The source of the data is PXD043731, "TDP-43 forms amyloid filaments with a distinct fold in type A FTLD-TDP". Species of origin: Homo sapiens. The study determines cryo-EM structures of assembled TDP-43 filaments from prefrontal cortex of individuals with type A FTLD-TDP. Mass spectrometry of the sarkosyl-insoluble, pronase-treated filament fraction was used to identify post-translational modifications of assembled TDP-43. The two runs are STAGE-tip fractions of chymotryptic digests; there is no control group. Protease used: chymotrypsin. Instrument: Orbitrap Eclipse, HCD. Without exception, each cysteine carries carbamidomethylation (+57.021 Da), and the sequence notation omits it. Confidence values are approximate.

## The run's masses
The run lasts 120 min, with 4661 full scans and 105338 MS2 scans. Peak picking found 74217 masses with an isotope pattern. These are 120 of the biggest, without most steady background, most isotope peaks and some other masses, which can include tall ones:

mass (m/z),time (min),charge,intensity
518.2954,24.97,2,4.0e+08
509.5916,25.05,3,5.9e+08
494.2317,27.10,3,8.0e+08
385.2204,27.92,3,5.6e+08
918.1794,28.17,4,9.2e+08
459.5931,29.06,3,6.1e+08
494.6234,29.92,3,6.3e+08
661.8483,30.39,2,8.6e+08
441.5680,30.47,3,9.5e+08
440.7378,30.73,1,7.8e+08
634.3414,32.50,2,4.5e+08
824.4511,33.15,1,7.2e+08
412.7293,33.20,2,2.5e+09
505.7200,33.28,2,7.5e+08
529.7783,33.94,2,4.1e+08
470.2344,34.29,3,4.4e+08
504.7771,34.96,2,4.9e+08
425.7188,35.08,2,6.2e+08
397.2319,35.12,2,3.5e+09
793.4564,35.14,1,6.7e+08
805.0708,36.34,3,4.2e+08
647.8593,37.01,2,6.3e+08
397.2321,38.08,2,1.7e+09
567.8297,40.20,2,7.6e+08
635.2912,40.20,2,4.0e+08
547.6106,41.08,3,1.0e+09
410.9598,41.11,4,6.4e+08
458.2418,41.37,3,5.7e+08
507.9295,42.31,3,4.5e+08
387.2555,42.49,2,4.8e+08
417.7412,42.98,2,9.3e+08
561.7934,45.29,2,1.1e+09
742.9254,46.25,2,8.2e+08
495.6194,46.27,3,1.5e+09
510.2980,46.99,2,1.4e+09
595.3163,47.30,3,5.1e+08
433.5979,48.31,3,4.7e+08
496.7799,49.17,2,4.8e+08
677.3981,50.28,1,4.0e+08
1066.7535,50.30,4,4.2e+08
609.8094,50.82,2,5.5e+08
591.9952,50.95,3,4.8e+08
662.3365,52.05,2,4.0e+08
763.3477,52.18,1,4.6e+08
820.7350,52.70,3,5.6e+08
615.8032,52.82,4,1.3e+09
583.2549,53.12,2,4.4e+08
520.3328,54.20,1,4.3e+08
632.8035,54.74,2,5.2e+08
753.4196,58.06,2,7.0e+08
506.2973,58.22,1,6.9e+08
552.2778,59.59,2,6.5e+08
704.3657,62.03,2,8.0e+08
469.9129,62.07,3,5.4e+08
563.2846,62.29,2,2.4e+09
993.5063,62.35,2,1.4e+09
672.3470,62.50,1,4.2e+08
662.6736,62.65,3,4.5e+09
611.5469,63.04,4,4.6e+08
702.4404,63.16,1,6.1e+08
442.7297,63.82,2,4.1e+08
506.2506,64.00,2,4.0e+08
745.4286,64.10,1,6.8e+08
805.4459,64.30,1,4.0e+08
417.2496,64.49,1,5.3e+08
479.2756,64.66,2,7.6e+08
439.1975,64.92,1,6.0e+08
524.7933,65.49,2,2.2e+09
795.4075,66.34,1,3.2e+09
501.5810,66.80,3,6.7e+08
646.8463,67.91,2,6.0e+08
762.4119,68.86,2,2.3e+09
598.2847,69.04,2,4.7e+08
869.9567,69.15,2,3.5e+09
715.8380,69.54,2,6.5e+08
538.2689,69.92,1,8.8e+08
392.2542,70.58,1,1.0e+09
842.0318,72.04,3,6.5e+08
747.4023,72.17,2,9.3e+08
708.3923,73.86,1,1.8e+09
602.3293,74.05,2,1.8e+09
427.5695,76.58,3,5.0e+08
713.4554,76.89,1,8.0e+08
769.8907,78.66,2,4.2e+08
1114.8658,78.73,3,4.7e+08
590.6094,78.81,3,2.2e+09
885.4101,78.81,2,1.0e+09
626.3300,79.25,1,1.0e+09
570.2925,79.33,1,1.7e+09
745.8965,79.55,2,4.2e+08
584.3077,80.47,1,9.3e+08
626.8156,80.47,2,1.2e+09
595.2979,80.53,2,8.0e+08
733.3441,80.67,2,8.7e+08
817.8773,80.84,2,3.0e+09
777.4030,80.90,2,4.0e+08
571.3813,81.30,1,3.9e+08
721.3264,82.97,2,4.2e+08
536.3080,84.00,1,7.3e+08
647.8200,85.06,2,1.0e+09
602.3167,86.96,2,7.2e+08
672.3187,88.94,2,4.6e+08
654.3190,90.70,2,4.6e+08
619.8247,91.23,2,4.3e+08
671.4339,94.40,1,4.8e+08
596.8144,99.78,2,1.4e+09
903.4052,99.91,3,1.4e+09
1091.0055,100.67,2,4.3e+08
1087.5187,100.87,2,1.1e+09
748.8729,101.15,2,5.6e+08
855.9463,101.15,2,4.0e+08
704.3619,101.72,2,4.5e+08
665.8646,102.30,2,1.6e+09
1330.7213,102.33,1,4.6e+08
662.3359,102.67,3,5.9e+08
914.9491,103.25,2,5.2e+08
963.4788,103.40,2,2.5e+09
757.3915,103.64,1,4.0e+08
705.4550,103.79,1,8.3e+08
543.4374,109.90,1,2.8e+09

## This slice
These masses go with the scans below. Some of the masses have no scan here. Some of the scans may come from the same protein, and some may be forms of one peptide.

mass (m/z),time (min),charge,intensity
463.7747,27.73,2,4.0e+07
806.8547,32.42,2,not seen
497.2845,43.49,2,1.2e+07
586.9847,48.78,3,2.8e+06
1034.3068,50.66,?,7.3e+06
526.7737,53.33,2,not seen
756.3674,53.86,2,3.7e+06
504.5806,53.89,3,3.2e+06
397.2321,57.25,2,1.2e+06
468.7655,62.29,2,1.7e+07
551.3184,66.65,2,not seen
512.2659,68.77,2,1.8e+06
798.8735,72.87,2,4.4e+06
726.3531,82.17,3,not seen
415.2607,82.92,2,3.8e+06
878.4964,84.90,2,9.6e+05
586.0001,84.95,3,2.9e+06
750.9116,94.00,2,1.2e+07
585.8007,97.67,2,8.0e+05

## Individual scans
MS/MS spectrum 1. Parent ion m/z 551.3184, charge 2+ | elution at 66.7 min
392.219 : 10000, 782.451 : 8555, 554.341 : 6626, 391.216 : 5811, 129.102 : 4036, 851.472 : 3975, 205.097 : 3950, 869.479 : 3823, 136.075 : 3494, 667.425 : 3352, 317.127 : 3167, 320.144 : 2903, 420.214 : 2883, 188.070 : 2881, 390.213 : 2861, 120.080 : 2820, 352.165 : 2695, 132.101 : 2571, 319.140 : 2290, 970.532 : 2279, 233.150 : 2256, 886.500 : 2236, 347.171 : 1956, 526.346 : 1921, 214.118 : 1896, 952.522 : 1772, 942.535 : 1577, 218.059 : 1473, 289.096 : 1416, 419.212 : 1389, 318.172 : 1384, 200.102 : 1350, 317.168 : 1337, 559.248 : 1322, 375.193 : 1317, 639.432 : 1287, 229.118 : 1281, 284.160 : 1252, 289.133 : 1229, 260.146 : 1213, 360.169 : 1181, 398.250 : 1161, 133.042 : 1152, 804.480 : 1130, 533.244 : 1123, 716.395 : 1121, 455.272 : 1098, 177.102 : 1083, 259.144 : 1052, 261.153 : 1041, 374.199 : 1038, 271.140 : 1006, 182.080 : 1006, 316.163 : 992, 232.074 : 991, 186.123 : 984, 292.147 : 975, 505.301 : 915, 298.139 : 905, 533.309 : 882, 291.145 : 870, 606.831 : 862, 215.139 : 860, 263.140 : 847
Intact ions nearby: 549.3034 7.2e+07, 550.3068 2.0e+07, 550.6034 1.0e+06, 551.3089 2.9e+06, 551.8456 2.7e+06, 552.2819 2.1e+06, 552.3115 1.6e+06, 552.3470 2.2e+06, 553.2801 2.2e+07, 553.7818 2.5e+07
Assigned peaks: y(1) +L at 132.101 | y(2) +T at 233.150 | b(3) +RLQ at 398.250 | b(4) +G at 455.272 | b(5) +V at 554.341 | b(6) +L at 667.425 | b(7) +D at 782.451 | b(8) +S at 869.479 | b(9) +T at 970.532 | y(2)-H2O at 215.139 | b(8)-H2O at 851.472 | b(9)-H2O at 952.522 | a(5) at 526.346 | a(6) at 639.432 | a(9) at 942.535
Proposed sequence: RLQGVLDSTL (0.98)

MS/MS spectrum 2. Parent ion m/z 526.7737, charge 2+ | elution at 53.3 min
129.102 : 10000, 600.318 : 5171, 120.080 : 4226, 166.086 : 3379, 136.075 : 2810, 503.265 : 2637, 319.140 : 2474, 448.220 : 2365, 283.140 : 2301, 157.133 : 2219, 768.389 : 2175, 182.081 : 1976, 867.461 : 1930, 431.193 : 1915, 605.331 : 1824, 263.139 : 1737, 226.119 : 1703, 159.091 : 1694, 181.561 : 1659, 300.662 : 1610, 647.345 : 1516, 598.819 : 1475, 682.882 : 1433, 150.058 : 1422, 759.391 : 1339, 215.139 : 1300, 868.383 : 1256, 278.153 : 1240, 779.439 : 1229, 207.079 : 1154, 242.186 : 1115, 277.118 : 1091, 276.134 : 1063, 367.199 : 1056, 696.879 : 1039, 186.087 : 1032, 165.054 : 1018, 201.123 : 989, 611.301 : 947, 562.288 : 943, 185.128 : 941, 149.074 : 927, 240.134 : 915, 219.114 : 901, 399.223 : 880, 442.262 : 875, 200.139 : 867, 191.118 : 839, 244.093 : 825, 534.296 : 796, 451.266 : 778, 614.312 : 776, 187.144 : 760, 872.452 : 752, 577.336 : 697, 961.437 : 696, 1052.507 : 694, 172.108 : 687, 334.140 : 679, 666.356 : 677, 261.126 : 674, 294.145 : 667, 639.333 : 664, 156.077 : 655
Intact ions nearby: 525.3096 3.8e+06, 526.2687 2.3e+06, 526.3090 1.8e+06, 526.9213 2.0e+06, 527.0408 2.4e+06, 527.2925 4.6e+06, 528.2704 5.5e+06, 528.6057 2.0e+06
Assigned peaks: y(1) +F at 166.086 | y(2) +Q at 294.145 | y(4) +PG at 448.220 | b(2) +AK at 200.139 | b(4) +EL at 442.262 | b(5) +Y at 605.331 | y(2)-H2O at 276.134 | y(2)-NH3 at 277.118 | y(3)-NH3 at 334.140 | y(4)-NH3 at 431.193 | a(5) at 577.336 | internal PGQ at 283.140 | internal KELY at 534.296 | immonium F at 120.080 | immonium Y at 136.075
Proposed sequence: AKELYPGQF (0.95)

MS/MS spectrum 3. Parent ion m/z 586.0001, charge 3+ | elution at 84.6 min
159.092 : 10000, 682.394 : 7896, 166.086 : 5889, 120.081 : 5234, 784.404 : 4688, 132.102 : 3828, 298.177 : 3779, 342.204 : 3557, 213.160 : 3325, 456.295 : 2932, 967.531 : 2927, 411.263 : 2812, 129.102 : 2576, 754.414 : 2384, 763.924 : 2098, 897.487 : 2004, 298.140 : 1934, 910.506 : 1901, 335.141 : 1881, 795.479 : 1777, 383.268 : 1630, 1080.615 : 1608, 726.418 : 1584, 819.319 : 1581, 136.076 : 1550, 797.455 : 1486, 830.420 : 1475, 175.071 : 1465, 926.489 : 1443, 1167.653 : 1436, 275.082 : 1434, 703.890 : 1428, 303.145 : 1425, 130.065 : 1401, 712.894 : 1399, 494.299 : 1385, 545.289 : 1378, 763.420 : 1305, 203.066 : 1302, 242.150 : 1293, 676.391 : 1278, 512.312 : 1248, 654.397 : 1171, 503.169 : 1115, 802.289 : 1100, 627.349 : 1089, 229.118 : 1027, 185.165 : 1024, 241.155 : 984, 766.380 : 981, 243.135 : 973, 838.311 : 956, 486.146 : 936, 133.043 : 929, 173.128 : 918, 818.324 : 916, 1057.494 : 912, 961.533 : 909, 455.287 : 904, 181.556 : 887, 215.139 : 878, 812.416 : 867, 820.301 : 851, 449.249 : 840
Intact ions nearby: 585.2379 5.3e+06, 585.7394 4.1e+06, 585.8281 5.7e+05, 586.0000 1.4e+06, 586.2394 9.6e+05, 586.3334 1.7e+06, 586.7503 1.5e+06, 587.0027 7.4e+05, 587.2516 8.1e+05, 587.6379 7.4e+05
Assigned peaks: y(1) +L at 132.102 | y(6) at 676.391 | y(9) +DGL at 961.533 | b(4) at 456.295 | b(6) +PE at 682.394 | b(7) +I at 795.479 | b(8) +D at 910.506 | b(9) +G at 967.531 | b(10) +L at 1080.615 | b(11) +S at 1167.653 | b(13)²⁺ +KE at 712.894 | b(14)²⁺ +T at 763.420 | y(2)-H2O at 213.160 | b(2)-NH3²⁺ at 120.081 | b(13)-H2O²⁺ at 703.890 | b(14)-H2O²⁺ at 754.414 | a(6) at 654.397 | internal SLP at 298.177 | b(14)²⁺ M+1 at 763.924
Proposed sequence: VRSLPEIDGLSKETVL (0.99)

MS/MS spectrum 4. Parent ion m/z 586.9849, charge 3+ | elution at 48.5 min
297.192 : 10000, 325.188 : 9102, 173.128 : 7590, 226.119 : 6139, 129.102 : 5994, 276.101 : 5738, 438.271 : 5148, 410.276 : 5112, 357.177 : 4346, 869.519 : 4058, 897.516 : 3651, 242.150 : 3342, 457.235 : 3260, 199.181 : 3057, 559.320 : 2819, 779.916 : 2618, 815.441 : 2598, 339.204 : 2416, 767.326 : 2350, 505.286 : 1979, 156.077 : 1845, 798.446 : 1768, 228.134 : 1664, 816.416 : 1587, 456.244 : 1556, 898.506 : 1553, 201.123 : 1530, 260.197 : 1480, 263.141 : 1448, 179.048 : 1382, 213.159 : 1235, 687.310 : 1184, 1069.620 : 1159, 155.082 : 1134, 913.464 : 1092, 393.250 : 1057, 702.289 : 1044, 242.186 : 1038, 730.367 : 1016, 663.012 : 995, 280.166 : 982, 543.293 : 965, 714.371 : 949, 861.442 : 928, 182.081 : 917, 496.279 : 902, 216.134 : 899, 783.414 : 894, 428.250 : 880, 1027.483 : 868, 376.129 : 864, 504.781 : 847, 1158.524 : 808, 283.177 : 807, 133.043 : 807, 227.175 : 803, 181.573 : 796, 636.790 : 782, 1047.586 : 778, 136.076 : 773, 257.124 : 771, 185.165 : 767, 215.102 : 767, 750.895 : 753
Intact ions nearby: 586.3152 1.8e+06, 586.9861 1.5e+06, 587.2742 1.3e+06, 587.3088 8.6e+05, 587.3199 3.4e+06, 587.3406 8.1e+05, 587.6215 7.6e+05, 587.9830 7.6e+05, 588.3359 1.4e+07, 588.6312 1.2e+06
Assigned peaks: y(2) +KL at 260.197 | y(9) at 1069.620 | y(13)²⁺ at 779.916 | b(2) +TV at 201.123 | y(2)-H2O at 242.186 | a(2) at 173.128 | immonium C(cam) at 133.043
Proposed sequence: TVSKNCPDQDLKIKL (0.40)

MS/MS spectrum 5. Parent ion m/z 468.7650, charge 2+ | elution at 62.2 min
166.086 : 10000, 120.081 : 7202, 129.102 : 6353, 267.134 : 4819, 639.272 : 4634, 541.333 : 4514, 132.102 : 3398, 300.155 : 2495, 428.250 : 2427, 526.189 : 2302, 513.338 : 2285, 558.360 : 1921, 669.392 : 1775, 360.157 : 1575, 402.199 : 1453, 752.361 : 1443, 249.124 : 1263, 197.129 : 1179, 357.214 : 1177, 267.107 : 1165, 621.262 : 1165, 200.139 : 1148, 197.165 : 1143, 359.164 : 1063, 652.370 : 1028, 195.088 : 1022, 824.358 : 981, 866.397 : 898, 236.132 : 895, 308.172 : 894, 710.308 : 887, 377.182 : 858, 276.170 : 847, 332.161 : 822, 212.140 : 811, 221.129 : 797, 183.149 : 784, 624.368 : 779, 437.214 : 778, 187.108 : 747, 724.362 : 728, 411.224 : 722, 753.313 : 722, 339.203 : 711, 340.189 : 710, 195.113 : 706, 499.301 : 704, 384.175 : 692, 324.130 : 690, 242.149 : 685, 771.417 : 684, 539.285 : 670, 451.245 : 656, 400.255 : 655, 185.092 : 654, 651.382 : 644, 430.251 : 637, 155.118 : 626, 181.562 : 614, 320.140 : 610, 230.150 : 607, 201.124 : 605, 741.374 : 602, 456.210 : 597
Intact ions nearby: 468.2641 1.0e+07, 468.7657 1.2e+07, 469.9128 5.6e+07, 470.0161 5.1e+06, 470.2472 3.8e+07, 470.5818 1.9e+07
Assigned peaks: y(1) +F at 166.086 | y(2) +T at 267.134 | b(3) +KLD at 357.214 | b(4) +A at 428.250 | b(5) +L at 541.333 | b(6) +Q at 669.392 | y(2)-H2O at 249.124 | y(3)-H2O at 377.182 | b(3)-H2O at 339.203 | b(3)-NH3 at 340.189 | b(4)-NH3 at 411.224 | b(6)-H2O at 651.382 | b(6)-NH3 at 652.370 | a(4) at 400.255 | a(5) at 513.338 | internal LDA at 300.155 | immonium F at 120.081
Proposed sequence: KLDALQTF picked at isotope +1 (0.99)

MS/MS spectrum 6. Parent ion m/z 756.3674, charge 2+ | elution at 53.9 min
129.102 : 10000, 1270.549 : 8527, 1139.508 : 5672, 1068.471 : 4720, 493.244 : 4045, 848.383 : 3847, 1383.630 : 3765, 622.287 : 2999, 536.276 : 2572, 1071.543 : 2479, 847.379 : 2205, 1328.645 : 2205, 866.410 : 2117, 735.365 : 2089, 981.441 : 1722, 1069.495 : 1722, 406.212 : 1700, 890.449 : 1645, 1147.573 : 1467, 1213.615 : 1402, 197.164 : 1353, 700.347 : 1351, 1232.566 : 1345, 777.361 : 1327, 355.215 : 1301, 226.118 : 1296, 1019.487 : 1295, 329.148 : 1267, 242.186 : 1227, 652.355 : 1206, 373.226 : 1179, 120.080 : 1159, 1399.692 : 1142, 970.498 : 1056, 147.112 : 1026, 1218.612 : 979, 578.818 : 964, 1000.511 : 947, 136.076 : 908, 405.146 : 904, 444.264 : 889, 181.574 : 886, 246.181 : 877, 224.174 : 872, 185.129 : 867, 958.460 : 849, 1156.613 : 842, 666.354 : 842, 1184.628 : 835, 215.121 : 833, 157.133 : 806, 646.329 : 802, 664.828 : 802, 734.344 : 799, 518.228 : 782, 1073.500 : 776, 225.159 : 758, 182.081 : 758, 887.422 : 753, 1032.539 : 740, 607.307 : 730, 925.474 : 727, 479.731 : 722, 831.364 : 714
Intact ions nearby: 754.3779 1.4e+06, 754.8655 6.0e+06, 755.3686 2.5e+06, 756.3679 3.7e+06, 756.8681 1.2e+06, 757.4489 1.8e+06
Assigned peaks: y(1) +K at 147.112 | y(2) +V at 246.181 | y(3) +C at 406.212 | y(4) +S at 493.244 | y(5) +E at 622.287 | y(6) +I at 735.365 | y(7) +M at 866.410 | y(8) +D at 981.441 | y(9) +S at 1068.471 | y(10) +A at 1139.508 | y(11) +M at 1270.549 | y(12) +L at 1383.630 | b(2) +KL at 242.186 | b(3) +M at 373.226 | b(4) +A at 444.264 | b(6) +SD at 646.329 | b(7) +M at 777.361 | b(8) +I at 890.449 | b(9) +E at 1019.487 | y(1)-H2O at 129.102 | b(2)-H2O at 224.174 | b(2)-NH3 at 225.159 | b(3)-H2O at 355.215 | internal MASD at 405.146
Proposed sequence: KLMASDMIESCVK (0.99)

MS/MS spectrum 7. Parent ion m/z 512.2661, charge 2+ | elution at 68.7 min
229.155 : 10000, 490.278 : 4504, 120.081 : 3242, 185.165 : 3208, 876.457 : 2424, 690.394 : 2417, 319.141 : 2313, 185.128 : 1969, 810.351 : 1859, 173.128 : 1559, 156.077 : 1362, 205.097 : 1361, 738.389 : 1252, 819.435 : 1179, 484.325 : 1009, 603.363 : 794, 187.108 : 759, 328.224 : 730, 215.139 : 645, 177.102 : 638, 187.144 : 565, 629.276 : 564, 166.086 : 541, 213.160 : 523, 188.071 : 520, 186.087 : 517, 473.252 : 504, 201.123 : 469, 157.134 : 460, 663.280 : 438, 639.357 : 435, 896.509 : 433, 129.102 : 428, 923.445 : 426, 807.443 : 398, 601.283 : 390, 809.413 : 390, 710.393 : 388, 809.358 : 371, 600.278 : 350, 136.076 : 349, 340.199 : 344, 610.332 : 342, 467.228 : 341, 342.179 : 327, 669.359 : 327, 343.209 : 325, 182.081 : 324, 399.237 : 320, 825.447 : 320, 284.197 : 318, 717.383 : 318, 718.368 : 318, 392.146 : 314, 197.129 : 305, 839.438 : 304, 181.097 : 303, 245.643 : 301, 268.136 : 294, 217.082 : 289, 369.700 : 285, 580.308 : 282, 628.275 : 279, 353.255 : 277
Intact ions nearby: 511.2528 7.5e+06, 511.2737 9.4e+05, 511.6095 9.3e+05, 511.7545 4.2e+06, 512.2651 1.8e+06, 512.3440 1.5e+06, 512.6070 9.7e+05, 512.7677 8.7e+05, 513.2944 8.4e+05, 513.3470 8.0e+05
Assigned peaks: y(1) +F at 166.086 | y(4) +PAR at 490.278 | y(4)²⁺ at 245.643 | y(5) +L at 603.363 | y(6) +S at 690.394 | y(7) +E at 819.435 | y(8) +G at 876.457 | b(2) +FG at 205.097 | y(4)-NH3 at 473.252 | a(2) at 177.102 | immonium F at 120.081
Proposed sequence: FGESLPARF (0.99)

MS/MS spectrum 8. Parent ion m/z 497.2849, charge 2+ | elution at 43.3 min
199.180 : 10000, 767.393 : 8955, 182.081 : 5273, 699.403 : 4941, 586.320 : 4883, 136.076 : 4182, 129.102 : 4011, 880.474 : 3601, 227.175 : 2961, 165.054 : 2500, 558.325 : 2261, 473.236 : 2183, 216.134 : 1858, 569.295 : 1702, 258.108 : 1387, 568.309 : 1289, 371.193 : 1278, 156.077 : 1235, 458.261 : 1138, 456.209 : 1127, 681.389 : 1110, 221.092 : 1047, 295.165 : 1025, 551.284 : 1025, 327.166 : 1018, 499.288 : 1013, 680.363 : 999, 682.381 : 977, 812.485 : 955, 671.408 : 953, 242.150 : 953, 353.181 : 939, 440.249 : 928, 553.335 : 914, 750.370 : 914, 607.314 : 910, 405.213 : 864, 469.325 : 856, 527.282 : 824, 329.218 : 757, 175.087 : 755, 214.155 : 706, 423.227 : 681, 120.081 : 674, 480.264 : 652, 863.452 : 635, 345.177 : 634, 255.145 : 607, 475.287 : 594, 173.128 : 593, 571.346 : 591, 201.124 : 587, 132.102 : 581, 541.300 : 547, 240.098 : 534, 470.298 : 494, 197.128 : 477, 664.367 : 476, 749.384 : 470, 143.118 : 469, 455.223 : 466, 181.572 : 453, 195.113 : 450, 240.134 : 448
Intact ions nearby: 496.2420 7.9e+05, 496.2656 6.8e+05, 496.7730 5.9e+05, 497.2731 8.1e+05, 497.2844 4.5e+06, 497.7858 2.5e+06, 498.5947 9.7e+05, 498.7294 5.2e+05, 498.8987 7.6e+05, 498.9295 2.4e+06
Assigned peaks: y(1) +Y at 182.081 | y(2) +L at 295.165 | y(3) +Q at 423.227 | y(5) +KE at 680.363 | y(6) +S at 767.393 | y(7) +L at 880.474 | b(2) +IL at 227.175 | b(5) +SKE at 571.346 | b(6) +Q at 699.403 | b(7) +L at 812.485 | y(3)-H2O at 405.213 | y(6)-H2O at 749.384 | y(6)-NH3 at 750.370 | y(7)-NH3 at 863.452 | b(5)-H2O at 553.335 | b(6)-H2O at 681.389 | b(6)-NH3 at 682.381 | a(2) at 199.180 | a(6) at 671.408 | internal LS-CO at 173.128 | internal LS at 201.124 | internal QL-CO at 214.155 | internal SK at 216.134 | internal EQ-H2O at 240.098 | internal QL at 242.150 | internal EQ at 258.108 | internal SKE-H2O at 327.166 | internal LSK at 329.218 | internal SKE at 345.177 | internal EQL-H2O at 353.181 | internal EQL at 371.193 | internal LSKE at 458.261 | internal SKEQ at 473.236 | internal KEQL at 499.288 | immonium Y at 136.076
Proposed sequence: ILSKEQLY (0.99)

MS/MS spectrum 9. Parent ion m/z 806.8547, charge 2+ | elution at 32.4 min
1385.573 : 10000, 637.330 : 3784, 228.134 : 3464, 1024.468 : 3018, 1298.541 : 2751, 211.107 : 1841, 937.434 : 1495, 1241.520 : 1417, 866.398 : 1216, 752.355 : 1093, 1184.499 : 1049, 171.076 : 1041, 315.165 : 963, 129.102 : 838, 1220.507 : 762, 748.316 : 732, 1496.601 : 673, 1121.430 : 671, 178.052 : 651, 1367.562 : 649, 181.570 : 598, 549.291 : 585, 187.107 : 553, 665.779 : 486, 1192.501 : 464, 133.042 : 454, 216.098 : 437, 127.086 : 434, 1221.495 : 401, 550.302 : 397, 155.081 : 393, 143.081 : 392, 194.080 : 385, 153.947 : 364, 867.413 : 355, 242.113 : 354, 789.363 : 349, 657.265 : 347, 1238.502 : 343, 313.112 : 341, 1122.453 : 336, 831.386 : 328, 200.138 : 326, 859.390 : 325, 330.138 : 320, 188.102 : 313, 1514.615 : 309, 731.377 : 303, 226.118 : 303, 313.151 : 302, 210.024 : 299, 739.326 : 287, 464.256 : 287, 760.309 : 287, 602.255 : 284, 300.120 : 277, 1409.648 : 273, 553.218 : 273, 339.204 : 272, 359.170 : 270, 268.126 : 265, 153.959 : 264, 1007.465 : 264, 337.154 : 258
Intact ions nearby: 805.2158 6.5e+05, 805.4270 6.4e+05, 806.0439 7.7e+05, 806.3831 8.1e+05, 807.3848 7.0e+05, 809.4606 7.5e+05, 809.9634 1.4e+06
Assigned peaks: y(4) at 550.302 | y(5) +S at 637.330 | y(6) +D at 752.355 | y(7) +N at 866.398 | y(8) +A at 937.434 | y(9) +S at 1024.468 | y(10) +C at 1184.499 | y(11) +G at 1241.520 | y(12) +G at 1298.541 | y(13) +S at 1385.573 | b(2) +VQ at 228.134 | b(3) +S at 315.165 | y(13)-H2O at 1367.562 | y(14)-NH3 at 1496.601 | y(14)-H2O²⁺ at 748.316 | b(2)-NH3 at 211.107 | b(13)-H2O²⁺ at 665.779 | a(2) at 200.138 | internal QS-CO at 188.102 | internal QS at 216.098 | internal QSGG at 330.138 | internal DSR at 359.170 | immonium C(cam) at 133.042
Proposed sequence: VQSGGCSANDSREVF (0.99)

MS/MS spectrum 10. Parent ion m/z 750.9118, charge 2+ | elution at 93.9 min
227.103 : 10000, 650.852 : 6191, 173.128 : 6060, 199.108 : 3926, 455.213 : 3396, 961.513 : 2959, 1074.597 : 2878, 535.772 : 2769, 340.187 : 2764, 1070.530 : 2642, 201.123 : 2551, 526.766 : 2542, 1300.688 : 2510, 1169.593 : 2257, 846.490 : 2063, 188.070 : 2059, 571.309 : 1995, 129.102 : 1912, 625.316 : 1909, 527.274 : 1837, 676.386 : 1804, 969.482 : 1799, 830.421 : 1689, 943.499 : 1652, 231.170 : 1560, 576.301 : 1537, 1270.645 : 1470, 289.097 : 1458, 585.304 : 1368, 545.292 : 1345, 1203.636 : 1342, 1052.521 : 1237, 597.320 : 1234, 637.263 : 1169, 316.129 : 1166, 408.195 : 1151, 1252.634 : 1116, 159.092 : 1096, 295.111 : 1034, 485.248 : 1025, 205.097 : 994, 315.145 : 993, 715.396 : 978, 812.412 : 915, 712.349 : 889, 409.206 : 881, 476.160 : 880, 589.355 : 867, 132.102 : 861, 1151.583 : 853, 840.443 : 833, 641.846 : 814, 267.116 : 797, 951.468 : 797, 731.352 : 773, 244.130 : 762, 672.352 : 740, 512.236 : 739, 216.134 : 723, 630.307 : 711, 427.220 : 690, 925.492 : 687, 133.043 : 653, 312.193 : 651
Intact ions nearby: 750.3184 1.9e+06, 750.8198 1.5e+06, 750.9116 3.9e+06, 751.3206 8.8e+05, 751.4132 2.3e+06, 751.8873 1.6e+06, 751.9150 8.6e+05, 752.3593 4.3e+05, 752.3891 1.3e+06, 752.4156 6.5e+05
Relative to scan 3, this peptide measures about 255.17 Da lighter. Shared peaks include scan 3's y(1), y(6) and y(9). Shifted by that mass, divided by the ion's charge: that scan's b(4) to 201.123 (b(2) here), b(6) to 427.220 (b(4) here), b(9) to 712.349 (b(7) here), b(13)²⁺ to 585.304 (b(11)²⁺ here).
Assigned peaks: y(1) +L at 132.102 | y(2) +V at 231.170 | y(5) +KET at 589.355 | y(6) +S at 676.386 | y(8) +GL at 846.490 | y(9) +D at 961.513 | y(10) +I at 1074.597 | y(11) +E at 1203.636 | y(12) +P at 1300.688 | y(12)²⁺ at 650.852 | b(2) +SL at 201.123 | b(4) +PE at 427.220 | b(7) +IDG at 712.349 | b(11) at 1169.593 | b(11)²⁺ at 585.304 | b(12) +T at 1270.645 | y(9)-H2O at 943.499 | y(12)-H2O²⁺ at 641.846 | b(4)-H2O at 409.206 | b(11)-H2O at 1151.583 | b(11)-H2O²⁺ at 576.301 | b(12)-H2O at 1252.634 | a(2) at 173.128 | internal PE-CO at 199.108 | internal SK at 216.134 | internal PE at 227.103 | internal LPE at 340.187 | internal PEID at 455.213 | internal PEIDG at 512.236 | internal PEIDGL at 625.316
Proposed sequence: SLPEIDGLSKETVL (0.99)

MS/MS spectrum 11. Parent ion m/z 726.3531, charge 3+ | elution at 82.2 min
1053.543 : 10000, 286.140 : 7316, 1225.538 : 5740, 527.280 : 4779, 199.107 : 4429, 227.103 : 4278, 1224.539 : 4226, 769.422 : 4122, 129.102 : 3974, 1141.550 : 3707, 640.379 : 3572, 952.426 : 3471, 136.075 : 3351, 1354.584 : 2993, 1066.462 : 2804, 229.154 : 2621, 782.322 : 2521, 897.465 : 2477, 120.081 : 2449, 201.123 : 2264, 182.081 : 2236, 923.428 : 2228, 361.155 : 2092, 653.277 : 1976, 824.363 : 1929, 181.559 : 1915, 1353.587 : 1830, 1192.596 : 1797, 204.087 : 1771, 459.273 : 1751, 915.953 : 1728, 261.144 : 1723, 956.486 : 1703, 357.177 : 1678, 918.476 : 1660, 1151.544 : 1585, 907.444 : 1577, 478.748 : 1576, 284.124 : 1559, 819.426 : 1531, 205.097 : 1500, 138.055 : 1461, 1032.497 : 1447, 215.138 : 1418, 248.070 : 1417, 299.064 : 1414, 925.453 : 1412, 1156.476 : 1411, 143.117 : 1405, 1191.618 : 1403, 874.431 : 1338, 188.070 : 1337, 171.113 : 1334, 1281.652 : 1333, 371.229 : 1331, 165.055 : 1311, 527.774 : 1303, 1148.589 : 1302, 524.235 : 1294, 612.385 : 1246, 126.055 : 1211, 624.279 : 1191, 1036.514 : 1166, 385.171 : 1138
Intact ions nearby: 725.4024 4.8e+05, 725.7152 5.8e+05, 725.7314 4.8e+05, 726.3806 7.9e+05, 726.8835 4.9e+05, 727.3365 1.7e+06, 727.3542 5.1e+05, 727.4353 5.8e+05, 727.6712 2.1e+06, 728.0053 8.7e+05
Assigned peaks: y(1) +Y at 182.081 | y(5) at 624.279 | y(7) +EA at 824.363 | y(8) +V at 923.428 | y(9) +L at 1036.514 | y(10) +D at 1151.544 | b(6) at 640.379 | b(7) +E at 769.422 | b(10) +QED at 1141.550 | b(16)²⁺ at 874.431 | b(17)-H2O²⁺ at 915.953 | a(6) at 612.385 | immonium F at 120.081 | immonium Y at 136.075
Proposed sequence: ERIAGLEQEDLVEAHGTFY (0.99)

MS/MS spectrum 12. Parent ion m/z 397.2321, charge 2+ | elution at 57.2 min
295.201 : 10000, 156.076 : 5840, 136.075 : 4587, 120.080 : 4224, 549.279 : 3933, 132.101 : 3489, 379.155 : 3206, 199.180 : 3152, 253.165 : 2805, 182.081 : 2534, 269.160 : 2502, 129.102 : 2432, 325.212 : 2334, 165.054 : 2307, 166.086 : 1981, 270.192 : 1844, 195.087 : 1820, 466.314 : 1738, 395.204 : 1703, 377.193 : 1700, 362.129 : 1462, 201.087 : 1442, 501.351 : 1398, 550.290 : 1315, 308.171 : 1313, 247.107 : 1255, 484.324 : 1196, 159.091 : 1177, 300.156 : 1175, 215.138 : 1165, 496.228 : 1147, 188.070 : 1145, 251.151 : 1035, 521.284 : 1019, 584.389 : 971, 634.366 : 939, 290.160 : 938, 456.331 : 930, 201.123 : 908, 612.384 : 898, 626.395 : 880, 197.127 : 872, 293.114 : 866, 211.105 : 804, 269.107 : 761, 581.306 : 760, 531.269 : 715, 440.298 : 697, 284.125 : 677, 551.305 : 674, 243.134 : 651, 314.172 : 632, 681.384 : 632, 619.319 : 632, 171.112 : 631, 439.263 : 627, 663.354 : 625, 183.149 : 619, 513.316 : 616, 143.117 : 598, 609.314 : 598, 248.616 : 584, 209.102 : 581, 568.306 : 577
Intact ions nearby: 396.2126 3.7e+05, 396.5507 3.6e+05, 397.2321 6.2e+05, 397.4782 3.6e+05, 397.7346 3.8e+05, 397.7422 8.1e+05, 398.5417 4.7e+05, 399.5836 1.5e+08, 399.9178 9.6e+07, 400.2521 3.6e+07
Assigned peaks: y(1) +L at 132.101 | b(2) +HG at 195.087 | b(3) +I at 308.171 | b(4) +S at 395.204 | b(6) +PG at 549.279 | b(3)-H2O at 290.160 | b(4)-H2O at 377.193 | b(6)-H2O at 531.269 | a(6) at 521.284
Proposed sequence: HGISPGLL (0.99)

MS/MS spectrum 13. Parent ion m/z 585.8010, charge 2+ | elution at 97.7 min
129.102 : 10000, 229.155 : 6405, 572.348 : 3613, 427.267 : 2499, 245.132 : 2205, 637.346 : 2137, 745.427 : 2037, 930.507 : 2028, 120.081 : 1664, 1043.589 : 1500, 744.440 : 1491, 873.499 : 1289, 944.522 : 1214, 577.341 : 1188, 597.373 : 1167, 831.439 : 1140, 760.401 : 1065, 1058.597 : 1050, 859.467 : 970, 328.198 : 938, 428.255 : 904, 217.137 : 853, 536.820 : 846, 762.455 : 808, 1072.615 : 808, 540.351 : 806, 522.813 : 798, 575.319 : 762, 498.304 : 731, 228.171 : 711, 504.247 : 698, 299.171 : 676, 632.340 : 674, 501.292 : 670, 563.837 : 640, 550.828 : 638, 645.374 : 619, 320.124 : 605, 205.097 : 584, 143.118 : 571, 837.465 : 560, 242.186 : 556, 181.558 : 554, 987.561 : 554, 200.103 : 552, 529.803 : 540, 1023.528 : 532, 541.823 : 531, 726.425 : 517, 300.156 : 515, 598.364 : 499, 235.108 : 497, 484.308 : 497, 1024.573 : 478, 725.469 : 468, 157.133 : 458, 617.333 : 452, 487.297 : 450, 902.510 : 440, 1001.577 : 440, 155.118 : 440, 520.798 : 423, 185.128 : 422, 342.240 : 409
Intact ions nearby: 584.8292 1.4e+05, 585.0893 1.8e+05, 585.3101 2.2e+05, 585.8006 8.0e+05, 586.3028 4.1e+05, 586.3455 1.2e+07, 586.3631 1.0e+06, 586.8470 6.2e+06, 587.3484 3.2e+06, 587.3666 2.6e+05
Against scan 7, this peptide measures about 147.07 Da heavier. The peaks in common include scan 7's b(2). Moved by the same mass: that scan's y(4) to 637.346 (y(5) here), y(6) to 837.465 (y(7) here), y(8) to 1023.528 (y(9) here).
Assigned peaks: y(5) at 637.346 | y(7) +SL at 837.465 | y(9) +GE at 1023.528 | b(2) +FG at 205.097 | immonium F at 120.081
Proposed sequence: FGESLPARFF (0.90)

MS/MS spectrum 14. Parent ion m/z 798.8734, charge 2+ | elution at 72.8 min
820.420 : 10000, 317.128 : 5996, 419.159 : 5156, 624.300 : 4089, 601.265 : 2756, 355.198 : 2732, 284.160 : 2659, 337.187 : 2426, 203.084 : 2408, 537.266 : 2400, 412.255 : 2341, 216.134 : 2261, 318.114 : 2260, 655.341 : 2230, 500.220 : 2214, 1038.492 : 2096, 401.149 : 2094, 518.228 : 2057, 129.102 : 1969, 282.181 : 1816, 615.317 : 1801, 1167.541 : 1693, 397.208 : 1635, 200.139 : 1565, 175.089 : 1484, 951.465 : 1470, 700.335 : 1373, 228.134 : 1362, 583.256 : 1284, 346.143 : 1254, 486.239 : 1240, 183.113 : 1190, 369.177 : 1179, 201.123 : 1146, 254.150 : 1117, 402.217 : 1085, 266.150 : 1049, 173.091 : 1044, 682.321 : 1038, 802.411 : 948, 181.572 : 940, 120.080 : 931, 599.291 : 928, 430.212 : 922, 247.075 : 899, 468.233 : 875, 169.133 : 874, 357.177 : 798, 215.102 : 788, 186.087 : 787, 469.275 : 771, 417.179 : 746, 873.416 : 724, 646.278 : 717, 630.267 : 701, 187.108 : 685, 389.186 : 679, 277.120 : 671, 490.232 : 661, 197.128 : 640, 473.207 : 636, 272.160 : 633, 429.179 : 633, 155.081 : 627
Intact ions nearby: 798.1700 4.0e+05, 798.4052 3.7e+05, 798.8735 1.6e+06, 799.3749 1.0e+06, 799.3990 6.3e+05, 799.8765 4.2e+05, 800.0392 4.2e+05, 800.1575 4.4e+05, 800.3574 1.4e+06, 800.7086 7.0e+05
Assigned peaks: y(5) at 537.266 | y(6) +S at 624.300 | y(8) +PV at 820.420 | y(9) +M at 951.465 | y(10) +S at 1038.492 | y(11) +E at 1167.541 | b(2) +MA at 203.084 | b(3) +N at 317.128 | b(4) +L at 430.212 | y(2)-H2O at 277.120 | y(8)-H2O at 802.411 | a(2) at 175.089 | a(4) at 402.217 | internal PVS-H2O at 266.150 | internal PVS at 284.160 | internal NLE at 357.177 | internal PVSK at 412.255 | internal PVSKG at 469.275 | immonium F at 120.080
Proposed sequence: MANLESMPVSKGGEF (0.99)

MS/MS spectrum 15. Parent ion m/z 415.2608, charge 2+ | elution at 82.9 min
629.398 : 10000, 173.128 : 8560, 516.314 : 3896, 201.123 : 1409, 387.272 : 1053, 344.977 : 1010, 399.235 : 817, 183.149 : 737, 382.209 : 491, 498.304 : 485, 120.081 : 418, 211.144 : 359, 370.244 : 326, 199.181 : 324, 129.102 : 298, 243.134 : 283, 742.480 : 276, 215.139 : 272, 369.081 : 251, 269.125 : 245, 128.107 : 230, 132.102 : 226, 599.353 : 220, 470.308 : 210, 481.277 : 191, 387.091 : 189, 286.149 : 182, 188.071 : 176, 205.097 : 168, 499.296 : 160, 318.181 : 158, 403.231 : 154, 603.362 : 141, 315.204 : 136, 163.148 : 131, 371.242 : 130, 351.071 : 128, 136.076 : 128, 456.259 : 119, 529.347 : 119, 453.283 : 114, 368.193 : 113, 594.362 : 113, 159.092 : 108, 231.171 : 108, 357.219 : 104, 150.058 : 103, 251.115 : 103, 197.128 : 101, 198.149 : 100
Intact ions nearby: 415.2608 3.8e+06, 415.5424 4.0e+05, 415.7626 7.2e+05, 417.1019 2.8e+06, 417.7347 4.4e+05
Assigned peaks: y(1) +L at 132.102 | y(2) +V at 231.171 | y(3) +R at 387.272 | y(4) +E at 516.314 | y(5) +L at 629.398 | y(5)²⁺ at 315.204 | y(6) +L at 742.480 | b(2) +SL at 201.123 | b(5) +LER at 599.353 | y(3)-NH3 at 370.244 | y(4)-H2O at 498.304 | a(2) at 173.128 | internal LE-CO at 215.139 | internal LE at 243.134 | internal ER at 286.149 | internal LER at 399.235
Proposed sequence: SLLERVL (0.99)

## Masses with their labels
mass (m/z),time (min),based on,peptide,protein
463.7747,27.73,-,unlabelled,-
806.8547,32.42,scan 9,VQSGGCSANDSREVF,CADPS
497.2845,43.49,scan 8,ILSKEQLY,CADPS (or a close relative)
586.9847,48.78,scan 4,TVSKNCPDQDLKIKL (only a guess),"CADPS, if the peptide is right"
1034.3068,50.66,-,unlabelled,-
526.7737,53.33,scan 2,AKELYPGQF,SIRT2 (or a close relative)
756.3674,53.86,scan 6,KLMASDMIESCVK,CADPS
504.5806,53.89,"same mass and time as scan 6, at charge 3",KLMASDMIESCVK,CADPS
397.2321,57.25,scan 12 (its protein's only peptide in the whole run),HGISPGLL,ZBTB4 (rests on one peptide)
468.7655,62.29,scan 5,KLDALQTF picked at isotope +1,CADPS
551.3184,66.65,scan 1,RLQGVLDSTL,CADPS
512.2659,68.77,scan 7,FGESLPARF,SIRT2
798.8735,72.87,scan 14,MANLESMPVSKGGEF,CADPS
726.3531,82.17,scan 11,ERIAGLEQEDLVEAHGTFY,SIRT2
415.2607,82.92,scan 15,SLLERVL,CADPS (or a close relative)
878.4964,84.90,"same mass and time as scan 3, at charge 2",VRSLPEIDGLSKETVL,CADPS (or a close relative)
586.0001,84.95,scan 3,VRSLPEIDGLSKETVL,CADPS (or a close relative)
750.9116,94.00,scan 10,SLPEIDGLSKETVL,CADPS (or a close relative)
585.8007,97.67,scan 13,FGESLPARFF,SIRT2

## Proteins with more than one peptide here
- Scans 1, 3, 5, 6, 8, 9, 10, 14 and 15: 9 peptides of Calcium-dependent secretion activator 1 (CADPS, Q9ULU8). These scans cover residues 197-211, 219-234, 267-274, 351-365, 815-821, 1070-1077, 1097-1109 and 1301-1310 of its 1353 residues. 4 of the peptides could also come from a close relative. Scan 4 may belong here too.
- Scans 2, 7, 11 and 13: 4 peptides of NAD-dependent protein deacetylase sirtuin-2 (SIRT2, Q8IXJ6). These scans cover residues 135-143, 173-191 and 235-244 of its 389 residues. 1 of the peptides could also come from a close relative.